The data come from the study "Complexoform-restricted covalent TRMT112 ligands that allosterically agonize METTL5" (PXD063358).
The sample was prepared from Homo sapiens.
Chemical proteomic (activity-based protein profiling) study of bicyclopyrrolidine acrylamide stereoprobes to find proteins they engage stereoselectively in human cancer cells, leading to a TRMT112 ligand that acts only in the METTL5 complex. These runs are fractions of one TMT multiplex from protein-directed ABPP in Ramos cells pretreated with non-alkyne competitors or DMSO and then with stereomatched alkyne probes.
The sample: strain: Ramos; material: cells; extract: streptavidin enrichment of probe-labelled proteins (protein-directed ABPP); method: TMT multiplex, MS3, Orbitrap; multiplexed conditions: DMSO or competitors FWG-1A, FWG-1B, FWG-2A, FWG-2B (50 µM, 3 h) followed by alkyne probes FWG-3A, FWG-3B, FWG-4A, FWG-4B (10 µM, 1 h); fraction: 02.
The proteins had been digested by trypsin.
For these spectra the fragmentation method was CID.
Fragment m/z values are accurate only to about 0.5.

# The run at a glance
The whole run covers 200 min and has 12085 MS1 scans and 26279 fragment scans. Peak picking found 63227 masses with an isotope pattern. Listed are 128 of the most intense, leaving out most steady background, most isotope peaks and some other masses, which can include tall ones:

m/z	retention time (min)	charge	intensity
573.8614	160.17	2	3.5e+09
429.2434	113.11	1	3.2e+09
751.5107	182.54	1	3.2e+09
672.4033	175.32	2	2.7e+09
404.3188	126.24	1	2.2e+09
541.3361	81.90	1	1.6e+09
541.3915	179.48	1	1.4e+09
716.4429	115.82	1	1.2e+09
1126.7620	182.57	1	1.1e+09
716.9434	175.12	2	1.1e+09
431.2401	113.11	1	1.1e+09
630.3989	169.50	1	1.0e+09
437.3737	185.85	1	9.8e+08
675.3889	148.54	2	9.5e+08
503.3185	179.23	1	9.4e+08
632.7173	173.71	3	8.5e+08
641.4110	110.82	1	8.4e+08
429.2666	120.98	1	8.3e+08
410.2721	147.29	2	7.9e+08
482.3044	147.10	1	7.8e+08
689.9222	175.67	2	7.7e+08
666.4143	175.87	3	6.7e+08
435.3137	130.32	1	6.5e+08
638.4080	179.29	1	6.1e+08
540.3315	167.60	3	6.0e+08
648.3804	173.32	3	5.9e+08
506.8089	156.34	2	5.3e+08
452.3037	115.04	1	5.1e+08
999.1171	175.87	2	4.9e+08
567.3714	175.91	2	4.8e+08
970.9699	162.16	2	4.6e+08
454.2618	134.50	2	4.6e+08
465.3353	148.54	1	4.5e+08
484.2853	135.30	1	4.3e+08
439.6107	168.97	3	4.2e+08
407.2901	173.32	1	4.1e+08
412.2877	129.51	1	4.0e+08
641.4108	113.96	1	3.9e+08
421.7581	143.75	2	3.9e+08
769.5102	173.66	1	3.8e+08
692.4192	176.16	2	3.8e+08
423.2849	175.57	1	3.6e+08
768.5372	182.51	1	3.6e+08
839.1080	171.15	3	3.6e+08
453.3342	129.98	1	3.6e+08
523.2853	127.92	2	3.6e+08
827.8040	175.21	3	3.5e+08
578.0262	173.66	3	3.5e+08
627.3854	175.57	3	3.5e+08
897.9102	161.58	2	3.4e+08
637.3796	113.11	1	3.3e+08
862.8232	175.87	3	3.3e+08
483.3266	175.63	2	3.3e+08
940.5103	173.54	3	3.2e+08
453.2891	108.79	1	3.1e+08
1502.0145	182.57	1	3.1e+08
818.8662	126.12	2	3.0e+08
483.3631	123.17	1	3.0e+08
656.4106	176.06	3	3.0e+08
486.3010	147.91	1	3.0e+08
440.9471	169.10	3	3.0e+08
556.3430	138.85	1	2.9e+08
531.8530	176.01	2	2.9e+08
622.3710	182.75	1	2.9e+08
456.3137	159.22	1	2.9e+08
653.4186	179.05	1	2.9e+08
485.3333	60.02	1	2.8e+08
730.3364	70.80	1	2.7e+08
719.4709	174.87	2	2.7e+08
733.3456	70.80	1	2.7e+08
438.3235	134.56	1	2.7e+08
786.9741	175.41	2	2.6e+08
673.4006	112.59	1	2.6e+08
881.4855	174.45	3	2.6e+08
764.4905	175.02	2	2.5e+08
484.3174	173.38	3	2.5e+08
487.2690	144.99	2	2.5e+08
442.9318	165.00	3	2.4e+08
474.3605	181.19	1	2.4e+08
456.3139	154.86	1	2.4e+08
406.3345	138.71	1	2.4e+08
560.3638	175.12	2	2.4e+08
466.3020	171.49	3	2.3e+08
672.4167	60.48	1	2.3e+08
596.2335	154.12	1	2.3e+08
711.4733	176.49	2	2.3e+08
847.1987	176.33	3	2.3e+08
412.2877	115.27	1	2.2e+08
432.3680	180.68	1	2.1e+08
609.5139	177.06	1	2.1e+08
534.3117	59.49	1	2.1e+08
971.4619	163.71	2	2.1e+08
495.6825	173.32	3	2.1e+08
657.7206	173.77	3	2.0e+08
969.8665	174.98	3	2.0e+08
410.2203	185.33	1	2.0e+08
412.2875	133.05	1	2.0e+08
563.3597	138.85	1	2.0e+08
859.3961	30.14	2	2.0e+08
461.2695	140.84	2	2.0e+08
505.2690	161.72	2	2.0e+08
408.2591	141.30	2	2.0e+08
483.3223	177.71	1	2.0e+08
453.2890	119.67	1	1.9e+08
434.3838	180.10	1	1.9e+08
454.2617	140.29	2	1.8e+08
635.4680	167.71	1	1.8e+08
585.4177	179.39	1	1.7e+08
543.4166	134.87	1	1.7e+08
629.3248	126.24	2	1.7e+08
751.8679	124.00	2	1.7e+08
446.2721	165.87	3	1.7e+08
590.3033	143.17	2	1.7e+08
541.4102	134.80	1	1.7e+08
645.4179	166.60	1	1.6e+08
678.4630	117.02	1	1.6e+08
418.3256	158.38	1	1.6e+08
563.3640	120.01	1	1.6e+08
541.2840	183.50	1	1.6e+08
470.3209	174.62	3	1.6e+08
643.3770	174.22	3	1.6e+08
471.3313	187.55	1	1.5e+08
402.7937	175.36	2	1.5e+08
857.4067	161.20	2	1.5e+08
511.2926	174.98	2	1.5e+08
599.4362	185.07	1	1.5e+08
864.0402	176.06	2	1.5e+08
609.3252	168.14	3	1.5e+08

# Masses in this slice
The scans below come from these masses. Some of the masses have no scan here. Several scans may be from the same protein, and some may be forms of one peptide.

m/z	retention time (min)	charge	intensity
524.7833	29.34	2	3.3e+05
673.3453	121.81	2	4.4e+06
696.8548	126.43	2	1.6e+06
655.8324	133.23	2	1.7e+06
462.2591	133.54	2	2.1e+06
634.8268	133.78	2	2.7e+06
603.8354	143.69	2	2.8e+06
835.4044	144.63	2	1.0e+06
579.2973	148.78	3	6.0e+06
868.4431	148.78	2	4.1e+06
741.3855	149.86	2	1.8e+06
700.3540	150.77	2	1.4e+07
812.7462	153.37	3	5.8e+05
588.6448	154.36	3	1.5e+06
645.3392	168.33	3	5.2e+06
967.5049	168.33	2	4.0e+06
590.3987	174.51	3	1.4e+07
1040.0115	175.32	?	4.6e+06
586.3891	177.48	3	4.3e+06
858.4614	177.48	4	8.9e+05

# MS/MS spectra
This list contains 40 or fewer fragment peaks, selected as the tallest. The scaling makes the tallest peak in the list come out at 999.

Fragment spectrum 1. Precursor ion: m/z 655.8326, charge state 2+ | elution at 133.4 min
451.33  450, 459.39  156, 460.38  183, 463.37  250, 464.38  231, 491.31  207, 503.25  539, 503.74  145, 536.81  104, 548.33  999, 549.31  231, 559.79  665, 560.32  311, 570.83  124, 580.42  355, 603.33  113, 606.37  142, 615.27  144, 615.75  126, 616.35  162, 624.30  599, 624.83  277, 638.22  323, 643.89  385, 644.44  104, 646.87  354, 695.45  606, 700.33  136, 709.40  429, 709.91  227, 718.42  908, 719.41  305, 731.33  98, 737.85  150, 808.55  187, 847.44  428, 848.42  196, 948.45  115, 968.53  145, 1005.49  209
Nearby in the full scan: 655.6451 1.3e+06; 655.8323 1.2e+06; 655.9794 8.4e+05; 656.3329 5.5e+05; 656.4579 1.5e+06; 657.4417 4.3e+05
Best candidate: VAGDC[Carbamidomethyl]LDEK[TMTpro] - 0.99
Protein: Leucine-rich repeat-containing protein 59 (LRRC59, Q96AG4)
Peak assignments: 695.45 -> y3, 503.25 -> b5, 451.33 -> y1, 580.42 -> y2, 646.87 -> precursor-H2O^2, 808.55 -> y4, 616.35 -> b6, 968.53 -> y5, 606.37 -> y8^2, 570.83 -> y7^2, 731.33 -> b7

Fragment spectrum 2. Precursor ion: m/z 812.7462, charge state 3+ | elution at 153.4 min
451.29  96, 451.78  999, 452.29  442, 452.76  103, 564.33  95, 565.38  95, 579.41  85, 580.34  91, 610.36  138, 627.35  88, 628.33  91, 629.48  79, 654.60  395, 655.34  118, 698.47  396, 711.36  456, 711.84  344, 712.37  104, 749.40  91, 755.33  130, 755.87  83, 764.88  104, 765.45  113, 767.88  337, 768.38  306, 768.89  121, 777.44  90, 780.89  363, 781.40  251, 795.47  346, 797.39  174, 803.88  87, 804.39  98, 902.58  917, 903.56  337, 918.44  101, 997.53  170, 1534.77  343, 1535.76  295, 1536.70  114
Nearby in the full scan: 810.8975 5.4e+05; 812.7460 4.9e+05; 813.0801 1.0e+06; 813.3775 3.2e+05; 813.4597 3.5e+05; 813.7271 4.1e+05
Best candidate: [TMTpro]-TSPDEDEDDLLPPEQK[TMTpro] - 0.60
Protein: Transcription factor E2-alpha (TCF3, P15923), if the peptide is right
Peak assignments: 451.78 -> y5^2, 902.58 -> y5, 711.36 -> b10^2, 654.60 -> b9^2, 1534.77 -> b11, 903.56 -> y5+i, 767.88 -> b11^2, 1535.76 -> b11+i, 997.53 -> y6-H2O, 451.29 -> y1, 579.41 -> y2

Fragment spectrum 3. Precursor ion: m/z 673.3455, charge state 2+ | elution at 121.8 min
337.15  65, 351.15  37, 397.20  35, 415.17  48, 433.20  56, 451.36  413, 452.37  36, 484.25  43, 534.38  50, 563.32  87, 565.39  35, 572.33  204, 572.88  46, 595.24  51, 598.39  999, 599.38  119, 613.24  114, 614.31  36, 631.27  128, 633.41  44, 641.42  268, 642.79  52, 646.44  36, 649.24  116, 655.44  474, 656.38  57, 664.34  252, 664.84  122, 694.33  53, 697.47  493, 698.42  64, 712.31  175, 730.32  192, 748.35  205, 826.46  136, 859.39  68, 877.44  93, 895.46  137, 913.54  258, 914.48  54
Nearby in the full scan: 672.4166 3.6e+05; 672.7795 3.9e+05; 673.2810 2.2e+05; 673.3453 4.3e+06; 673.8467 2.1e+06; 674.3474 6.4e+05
Best candidate: TTTESEVM[Oxidation]K[TMTpro] - 0.99
Protein: C-1-tetrahydrofolate synthase, cytoplasmic (MTHFD1, P11586)
Peak assignments: 598.39 -> y2, 697.47 -> y3, 451.36 -> y1, 913.54 -> y5, 664.34 -> precursor-H2O^2, 748.35 -> b7, 572.33 -> y7^2, 730.32 -> b7-H2O, 895.46 -> b8, 826.46 -> y4, 631.27 -> b6-H2O, 599.38 -> y2+i, 649.24 -> b6, 877.44 -> b8-H2O, 563.32 -> y7-H2O^2, 698.42 -> y3+i, 433.20 -> b4, 914.48 -> y5+i, 415.17 -> b4-H2O, 452.37 -> y1+i

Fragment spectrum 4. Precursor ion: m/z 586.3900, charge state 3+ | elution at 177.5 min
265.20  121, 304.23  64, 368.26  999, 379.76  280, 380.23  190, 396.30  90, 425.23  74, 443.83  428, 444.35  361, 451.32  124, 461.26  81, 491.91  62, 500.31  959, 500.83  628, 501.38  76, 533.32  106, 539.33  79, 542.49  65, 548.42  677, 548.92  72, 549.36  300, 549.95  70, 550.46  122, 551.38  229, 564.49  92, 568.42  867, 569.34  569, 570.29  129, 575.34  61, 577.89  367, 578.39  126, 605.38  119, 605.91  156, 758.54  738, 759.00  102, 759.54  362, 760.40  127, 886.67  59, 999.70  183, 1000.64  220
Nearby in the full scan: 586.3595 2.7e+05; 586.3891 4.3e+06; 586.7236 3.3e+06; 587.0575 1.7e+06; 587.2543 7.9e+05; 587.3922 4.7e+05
Best candidate: [TMTpro]-NLLQLLPIPK[TMTpro] - 0.90
Protein: Ligand-dependent nuclear receptor-interacting factor 1 (LRIF1, Q5T3J3)
Peak assignments: 500.31 -> b6^2, 758.54 -> y4, 548.42 -> y2, 443.83 -> b5^2, 379.76 -> y4^2, 999.70 -> b6, 451.32 -> y1, 605.38 -> b8^2, 548.92 -> b7^2, 886.67 -> b5

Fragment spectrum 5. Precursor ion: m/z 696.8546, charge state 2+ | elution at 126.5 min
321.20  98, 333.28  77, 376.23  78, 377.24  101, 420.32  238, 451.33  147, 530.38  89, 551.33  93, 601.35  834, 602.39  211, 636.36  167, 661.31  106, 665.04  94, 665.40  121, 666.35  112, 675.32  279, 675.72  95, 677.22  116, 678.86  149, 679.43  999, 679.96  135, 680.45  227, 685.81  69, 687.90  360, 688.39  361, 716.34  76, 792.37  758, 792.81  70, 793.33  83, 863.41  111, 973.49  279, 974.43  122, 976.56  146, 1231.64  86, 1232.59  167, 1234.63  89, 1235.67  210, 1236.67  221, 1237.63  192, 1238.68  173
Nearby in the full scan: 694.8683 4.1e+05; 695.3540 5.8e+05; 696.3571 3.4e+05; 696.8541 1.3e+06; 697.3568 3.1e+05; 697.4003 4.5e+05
Best candidate: [TMTpro]-DQEDALNQR - 0.99
Protein: Terminal uridylyltransferase 7 (TUT7, Q5VYS8)
Peak assignments: 601.35 -> y5, 792.37 -> b4, 687.90 -> precursor-H2O^2, 973.49 -> y8, 420.32 -> b1, 602.39 -> y5+i, 976.56 -> b6, 974.43 -> y8+i, 677.22 -> b3, 863.41 -> b5, 530.38 -> y4 or b2-H2O, 716.34 -> y6

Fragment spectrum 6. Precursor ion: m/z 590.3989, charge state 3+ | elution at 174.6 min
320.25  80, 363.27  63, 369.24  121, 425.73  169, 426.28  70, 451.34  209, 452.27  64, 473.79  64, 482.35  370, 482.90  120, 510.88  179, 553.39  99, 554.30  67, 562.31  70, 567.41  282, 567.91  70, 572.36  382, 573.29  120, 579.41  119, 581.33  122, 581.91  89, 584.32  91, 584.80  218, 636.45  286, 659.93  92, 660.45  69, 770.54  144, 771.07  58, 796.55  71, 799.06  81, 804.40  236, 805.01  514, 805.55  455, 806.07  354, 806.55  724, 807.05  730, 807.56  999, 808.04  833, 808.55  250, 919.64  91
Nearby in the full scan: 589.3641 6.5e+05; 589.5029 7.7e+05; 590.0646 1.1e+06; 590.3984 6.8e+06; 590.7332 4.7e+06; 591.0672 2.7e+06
Best candidate: [TMTpro]-K[TMTpro]LLGLGQK[TMTpro] - 0.99
Protein: Nuclear autoantigenic sperm protein (NASP, P49321)
Peak assignments: 806.55 -> y5, 482.35 -> b3^2, 636.45 -> y3, 567.41 -> b5^2, 584.80 -> precursor-H2O^3, 451.34 -> y1, 510.88 -> b4^2, 425.73 -> b2^2, 369.24 -> b1^2, 579.41 -> y2, 659.93 -> b7^2, 919.64 -> y6, 562.31 -> y2-NH3, 452.27 -> y1+i

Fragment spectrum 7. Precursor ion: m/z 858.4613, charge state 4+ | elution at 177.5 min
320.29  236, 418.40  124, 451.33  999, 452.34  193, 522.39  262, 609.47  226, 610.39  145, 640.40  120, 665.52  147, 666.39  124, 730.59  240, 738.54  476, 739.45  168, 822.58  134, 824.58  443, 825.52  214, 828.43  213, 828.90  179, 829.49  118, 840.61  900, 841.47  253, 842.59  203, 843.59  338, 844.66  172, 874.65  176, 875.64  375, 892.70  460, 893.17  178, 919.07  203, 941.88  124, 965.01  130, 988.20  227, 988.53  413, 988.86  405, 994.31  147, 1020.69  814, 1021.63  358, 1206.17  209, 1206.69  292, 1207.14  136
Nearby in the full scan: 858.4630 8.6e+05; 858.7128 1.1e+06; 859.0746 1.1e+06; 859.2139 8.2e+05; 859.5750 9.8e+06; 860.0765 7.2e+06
Best candidate: [TMTpro]-ASFITPVPGGVGPMTVAMLM[Oxidation]QSTVESAK[TMTpro] - 0.35; or [TMTpro]-ASFITPVPGGVGPM[Oxidation]TVAMLMQSTVESAK[TMTpro] - 0.30; or [TMTpro]-ASFITPVPGGVGPMTVAM[Oxidation]LMQSTVESAK[TMTpro] - 0.25
The site of the modification is ambiguous.
Protein: C-1-tetrahydrofolate synthase, cytoplasmic (MTHFD1, P11586)
Peak assignments (first sequence): 451.33 -> y1, 1020.69 -> b7, 738.54 -> y4, 824.58 -> b5, 1021.63 -> b7+i, 522.39 -> y2, 609.47 -> y3, 825.52 -> b5+i, 1206.17 -> y21^2, 452.34 -> y1+i, 739.45 -> y4+i

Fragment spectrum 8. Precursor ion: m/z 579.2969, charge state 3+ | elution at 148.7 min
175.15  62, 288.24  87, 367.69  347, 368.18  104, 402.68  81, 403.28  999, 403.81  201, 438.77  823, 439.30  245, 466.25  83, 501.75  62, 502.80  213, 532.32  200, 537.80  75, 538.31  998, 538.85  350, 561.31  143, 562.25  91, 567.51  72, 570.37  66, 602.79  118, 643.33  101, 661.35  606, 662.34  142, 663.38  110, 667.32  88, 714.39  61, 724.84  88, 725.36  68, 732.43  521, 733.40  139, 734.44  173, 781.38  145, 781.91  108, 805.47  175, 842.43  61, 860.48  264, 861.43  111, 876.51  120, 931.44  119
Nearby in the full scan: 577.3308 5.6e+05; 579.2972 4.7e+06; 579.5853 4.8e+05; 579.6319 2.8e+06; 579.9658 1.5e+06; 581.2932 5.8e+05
Best candidate: [TMTpro]-SAEAAAAQAEEDLR - 0.99
Protein: Torsin-4A (TOR4A, Q9NXH8)
Peak assignments: 403.28 -> y3, 538.31 -> b9^2, 438.77 -> b7^2, 661.35 -> y5, 732.43 -> y6, 860.48 -> y7, 502.80 -> b8^2, 532.32 -> y4, 805.47 -> b6, 734.44 -> b5, 781.38 -> b13^2, 662.34 -> y5+i, 733.40 -> y6+i, 876.51 -> b7, 931.44 -> y8, 602.79 -> b10^2, 861.43 -> y7+i, 643.33 -> y5-H2O, 667.32 -> b11^2, 724.84 -> b12^2, 288.24 -> y2, 466.25 -> y8^2, 501.75 -> y9^2, 175.15 -> y1, 714.39 -> y6-H2O, 842.43 -> y7-H2O

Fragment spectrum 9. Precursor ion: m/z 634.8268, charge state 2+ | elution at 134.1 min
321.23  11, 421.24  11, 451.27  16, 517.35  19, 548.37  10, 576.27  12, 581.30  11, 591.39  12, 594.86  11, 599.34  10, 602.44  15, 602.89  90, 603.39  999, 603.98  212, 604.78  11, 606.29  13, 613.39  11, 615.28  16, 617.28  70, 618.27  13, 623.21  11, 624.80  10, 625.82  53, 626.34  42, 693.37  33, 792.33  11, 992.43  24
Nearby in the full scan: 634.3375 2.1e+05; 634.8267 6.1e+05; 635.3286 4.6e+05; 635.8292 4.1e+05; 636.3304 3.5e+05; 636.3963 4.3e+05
Best candidate: [TMTpro]-EAALEEM[Oxidation]R - 0.90
Protein: Ligand-dependent nuclear receptor-interacting factor 1 (LRIF1, Q5T3J3)
Peak assignments: 625.82 -> precursor-H2O^2, 693.37 -> y5

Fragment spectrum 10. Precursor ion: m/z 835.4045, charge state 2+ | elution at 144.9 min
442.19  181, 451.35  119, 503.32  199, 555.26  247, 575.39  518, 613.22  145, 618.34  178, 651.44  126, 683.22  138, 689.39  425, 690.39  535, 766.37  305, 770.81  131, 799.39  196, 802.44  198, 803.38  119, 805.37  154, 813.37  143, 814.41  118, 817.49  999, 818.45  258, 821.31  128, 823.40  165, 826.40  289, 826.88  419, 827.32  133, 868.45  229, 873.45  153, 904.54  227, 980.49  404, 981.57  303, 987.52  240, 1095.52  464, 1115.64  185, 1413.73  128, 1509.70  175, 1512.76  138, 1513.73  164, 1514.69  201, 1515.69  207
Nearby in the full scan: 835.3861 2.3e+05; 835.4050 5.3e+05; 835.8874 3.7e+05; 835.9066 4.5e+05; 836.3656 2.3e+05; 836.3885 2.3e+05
Best candidate: [TMTpro]-GC[Carbamidomethyl]EDVDDTLSVR - 0.90
Protein: DIS3-like exonuclease 1 (DIS3L, Q8TF46)
Peak assignments: 690.39 -> y6, 575.39 -> y5, 1095.52 -> b7, 826.88 -> precursor-H2O^2, 980.49 -> b6, 766.37 -> b4, 981.57 -> b6+i, 904.54 -> y8, 805.37 -> y7, 651.44 -> b3

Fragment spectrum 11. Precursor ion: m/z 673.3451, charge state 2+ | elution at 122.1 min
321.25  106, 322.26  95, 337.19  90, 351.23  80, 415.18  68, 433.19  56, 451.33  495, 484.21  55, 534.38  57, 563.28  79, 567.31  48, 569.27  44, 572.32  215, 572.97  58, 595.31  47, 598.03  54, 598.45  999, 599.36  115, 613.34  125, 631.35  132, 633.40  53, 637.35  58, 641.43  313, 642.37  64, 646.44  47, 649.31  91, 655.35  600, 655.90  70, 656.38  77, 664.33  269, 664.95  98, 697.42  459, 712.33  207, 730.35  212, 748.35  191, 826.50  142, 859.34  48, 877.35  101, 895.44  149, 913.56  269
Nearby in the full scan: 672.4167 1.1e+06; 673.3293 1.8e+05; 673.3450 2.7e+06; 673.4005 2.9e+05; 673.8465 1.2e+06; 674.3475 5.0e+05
The same precursor as scan 3 and at about the same time. Shared peaks include that scan's b7, b8, y1, y2, y3, y4, y5 and y7^2.
Best candidate: TTTESEVM[Oxidation]K[TMTpro] - 0.99
Protein: C-1-tetrahydrofolate synthase, cytoplasmic (MTHFD1, P11586)
Peak assignments: 598.45 -> y2, 451.33 -> y1, 697.42 -> y3, 664.33 -> precursor-H2O^2, 913.56 -> y5, 572.32 -> y7^2, 730.35 -> b7-H2O, 748.35 -> b7, 895.44 -> b8, 826.50 -> y4, 631.35 -> b6-H2O, 599.36 -> y2+i, 877.35 -> b8-H2O, 649.31 -> b6, 563.28 -> y7-H2O^2, 415.18 -> b4-H2O, 433.19 -> b4

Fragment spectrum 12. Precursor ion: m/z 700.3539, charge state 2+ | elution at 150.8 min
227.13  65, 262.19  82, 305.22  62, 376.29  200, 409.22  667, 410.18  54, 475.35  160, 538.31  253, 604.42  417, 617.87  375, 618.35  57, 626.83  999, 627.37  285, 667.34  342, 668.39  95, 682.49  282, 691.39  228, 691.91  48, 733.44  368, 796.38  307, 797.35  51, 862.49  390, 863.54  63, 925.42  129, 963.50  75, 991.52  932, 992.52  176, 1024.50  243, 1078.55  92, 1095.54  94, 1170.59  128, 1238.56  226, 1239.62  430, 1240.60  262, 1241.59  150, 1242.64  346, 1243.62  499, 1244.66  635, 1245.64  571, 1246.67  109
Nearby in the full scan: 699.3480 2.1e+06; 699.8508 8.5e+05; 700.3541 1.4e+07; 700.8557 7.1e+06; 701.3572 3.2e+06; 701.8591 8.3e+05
Best candidate: [TMTpro]-AVEEEESRF - 0.99
Protein: Cytohesin-interacting protein (CYTIP, O60759)
Peak assignments: 991.52 -> b6, 409.22 -> y3, 604.42 -> b3, 862.49 -> b5, 617.87 -> b8^2, 733.44 -> b4, 667.34 -> y5, 796.38 -> y6, 538.31 -> y4, 1024.50 -> y8, 691.39 -> precursor-H2O^2, 376.29 -> b1, 992.52 -> b6+i, 475.35 -> b2, 925.42 -> y7, 668.39 -> y5+i, 1078.55 -> b7, 963.50 -> a6, 863.54 -> b5+i, 305.22 -> y2-NH3, 410.18 -> y3+i, 797.35 -> y6+i

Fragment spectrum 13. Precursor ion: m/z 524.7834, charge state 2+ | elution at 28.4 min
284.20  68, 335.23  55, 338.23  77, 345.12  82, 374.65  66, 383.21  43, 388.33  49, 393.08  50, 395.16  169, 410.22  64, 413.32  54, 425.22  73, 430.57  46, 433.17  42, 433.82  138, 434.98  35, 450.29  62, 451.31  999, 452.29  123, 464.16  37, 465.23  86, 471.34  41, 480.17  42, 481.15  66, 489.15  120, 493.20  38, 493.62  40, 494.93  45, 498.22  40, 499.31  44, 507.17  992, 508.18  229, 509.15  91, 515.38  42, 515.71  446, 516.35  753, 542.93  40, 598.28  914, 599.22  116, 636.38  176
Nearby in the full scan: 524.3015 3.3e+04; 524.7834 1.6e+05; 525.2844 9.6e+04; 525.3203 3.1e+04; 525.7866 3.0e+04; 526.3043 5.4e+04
Best candidate: none found

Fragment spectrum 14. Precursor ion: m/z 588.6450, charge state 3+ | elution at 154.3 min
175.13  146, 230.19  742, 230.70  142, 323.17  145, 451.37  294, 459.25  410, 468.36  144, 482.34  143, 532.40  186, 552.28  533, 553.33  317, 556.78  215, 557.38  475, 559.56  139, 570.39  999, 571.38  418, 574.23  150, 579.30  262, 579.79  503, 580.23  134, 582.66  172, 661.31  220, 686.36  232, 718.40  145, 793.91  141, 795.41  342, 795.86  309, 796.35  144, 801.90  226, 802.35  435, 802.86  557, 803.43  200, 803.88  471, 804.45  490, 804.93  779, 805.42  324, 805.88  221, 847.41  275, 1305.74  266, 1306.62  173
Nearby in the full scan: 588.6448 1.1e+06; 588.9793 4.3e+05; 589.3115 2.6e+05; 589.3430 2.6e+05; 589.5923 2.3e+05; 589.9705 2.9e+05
Best candidate: [TMTpro]-VQEGETIEDGARR - 0.99
Protein: Oxidized purine nucleoside triphosphate hydrolase (NUDT1, P36639)
Peak assignments: 230.19 -> y4^2, 552.28 -> y10^2, 459.25 -> y4, 795.41 -> b12^2, 847.41 -> b5, 1305.74 -> b9, 686.36 -> y6-NH3, 661.31 -> b3, 532.40 -> b2, 1306.62 -> b9+i, 582.66 -> precursor-H2O^3, 574.23 -> y5, 175.13 -> y1, 718.40 -> b4

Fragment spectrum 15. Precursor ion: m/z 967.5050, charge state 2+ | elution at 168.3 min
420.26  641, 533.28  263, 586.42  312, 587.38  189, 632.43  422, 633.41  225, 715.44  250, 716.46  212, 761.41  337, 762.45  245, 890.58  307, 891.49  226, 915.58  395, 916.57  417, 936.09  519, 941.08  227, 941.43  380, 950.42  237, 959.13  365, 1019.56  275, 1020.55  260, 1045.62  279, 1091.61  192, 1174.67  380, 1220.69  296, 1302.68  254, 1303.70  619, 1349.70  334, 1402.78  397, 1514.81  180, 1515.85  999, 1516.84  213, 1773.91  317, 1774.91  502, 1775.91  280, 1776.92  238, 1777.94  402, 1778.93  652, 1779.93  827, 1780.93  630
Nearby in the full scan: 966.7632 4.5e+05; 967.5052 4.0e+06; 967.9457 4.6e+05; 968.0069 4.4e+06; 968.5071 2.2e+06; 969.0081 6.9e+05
Best candidate: [TMTpro]-DLVEEEAEEAGVALR - 0.99
Protein: Interleukin-1 receptor-associated kinase 1 (IRAK1, P51617)
Peak assignments: 420.26 -> b1, 632.43 -> b3, 915.58 -> y9, 761.41 -> b4, 586.42 -> y6, 890.58 -> b5, 1019.56 -> b6, 533.28 -> b2, 1302.68 -> y12, 715.44 -> y7, 633.41 -> b3+i, 1514.81 -> y14

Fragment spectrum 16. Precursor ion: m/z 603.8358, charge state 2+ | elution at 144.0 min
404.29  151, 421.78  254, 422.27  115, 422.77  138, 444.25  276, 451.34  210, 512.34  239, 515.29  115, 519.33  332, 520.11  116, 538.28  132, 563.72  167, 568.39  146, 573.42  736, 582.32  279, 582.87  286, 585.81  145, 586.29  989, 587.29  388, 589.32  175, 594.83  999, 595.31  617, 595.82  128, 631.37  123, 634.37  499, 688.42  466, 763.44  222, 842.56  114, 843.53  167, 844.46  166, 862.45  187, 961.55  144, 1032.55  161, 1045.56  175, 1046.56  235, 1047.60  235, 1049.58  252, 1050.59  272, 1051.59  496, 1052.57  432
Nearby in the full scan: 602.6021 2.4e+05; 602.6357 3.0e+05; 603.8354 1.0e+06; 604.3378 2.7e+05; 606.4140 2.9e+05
Best candidate: [TMTpro]-VDDEVVAR - 0.99
Protein: RasGAP-activating-like protein 1 (RASAL1, O95294)
Peak assignments: 594.83 -> precursor-H2O^2, 573.42 -> y5, 634.37 -> b3, 688.42 -> y6, 519.33 -> b2, 444.25 -> y4, 763.44 -> b4, 862.45 -> b5, 1032.55 -> b7, 404.29 -> b1, 961.55 -> b6

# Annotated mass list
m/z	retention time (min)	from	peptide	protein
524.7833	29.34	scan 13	no label	-
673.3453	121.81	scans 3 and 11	TTTESEVM[Oxidation]K[TMTpro]	MTHFD1
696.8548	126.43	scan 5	[TMTpro]-DQEDALNQR	TUT7
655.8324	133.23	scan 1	VAGDC[Carbamidomethyl]LDEK[TMTpro]	LRRC59
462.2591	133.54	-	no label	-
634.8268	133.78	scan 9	[TMTpro]-EAALEEM[Oxidation]R	LRIF1
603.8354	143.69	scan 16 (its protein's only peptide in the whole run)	[TMTpro]-VDDEVVAR	RASAL1 (rests on one peptide)
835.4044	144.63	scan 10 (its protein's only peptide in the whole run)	[TMTpro]-GC[Carbamidomethyl]EDVDDTLSVR	DIS3L (rests on one peptide)
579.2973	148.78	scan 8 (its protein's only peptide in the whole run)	[TMTpro]-SAEAAAAQAEEDLR	TOR4A (rests on one peptide)
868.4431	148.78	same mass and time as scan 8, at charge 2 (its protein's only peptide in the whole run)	[TMTpro]-SAEAAAAQAEEDLR	TOR4A (rests on one peptide)
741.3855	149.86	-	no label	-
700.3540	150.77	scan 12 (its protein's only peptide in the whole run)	[TMTpro]-AVEEEESRF	CYTIP (rests on one peptide)
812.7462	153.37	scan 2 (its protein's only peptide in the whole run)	[TMTpro]-TSPDEDEDDLLPPEQK[TMTpro] (uncertain)	TCF3, if the peptide is right (rests on one peptide)
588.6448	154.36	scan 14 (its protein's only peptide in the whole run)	[TMTpro]-VQEGETIEDGARR	NUDT1 (rests on one peptide)
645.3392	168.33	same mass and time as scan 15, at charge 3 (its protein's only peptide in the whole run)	[TMTpro]-DLVEEEAEEAGVALR	IRAK1 (rests on one peptide)
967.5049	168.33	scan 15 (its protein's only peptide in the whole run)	[TMTpro]-DLVEEEAEEAGVALR	IRAK1 (rests on one peptide)
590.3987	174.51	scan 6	[TMTpro]-K[TMTpro]LLGLGQK[TMTpro]	NASP
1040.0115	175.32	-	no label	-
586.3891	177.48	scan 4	[TMTpro]-NLLQLLPIPK[TMTpro]	LRIF1
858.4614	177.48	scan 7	[TMTpro]-ASFITPVPGGVGPMTVAMLM[Oxidation]QSTVESAK[TMTpro] (site uncertain)	MTHFD1

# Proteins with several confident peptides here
- Scans 3, 7 and 11: 2 peptides of C-1-tetrahydrofolate synthase, cytoplasmic (MTHFD1, P11586). These scans cover residues 75-83 and 265-292 of its 935 residues.
- Scans 4 and 9: 2 peptides of Ligand-dependent nuclear receptor-interacting factor 1 (LRIF1, Q5T3J3). These scans cover residues 41-50 and 756-763 of its 769 residues.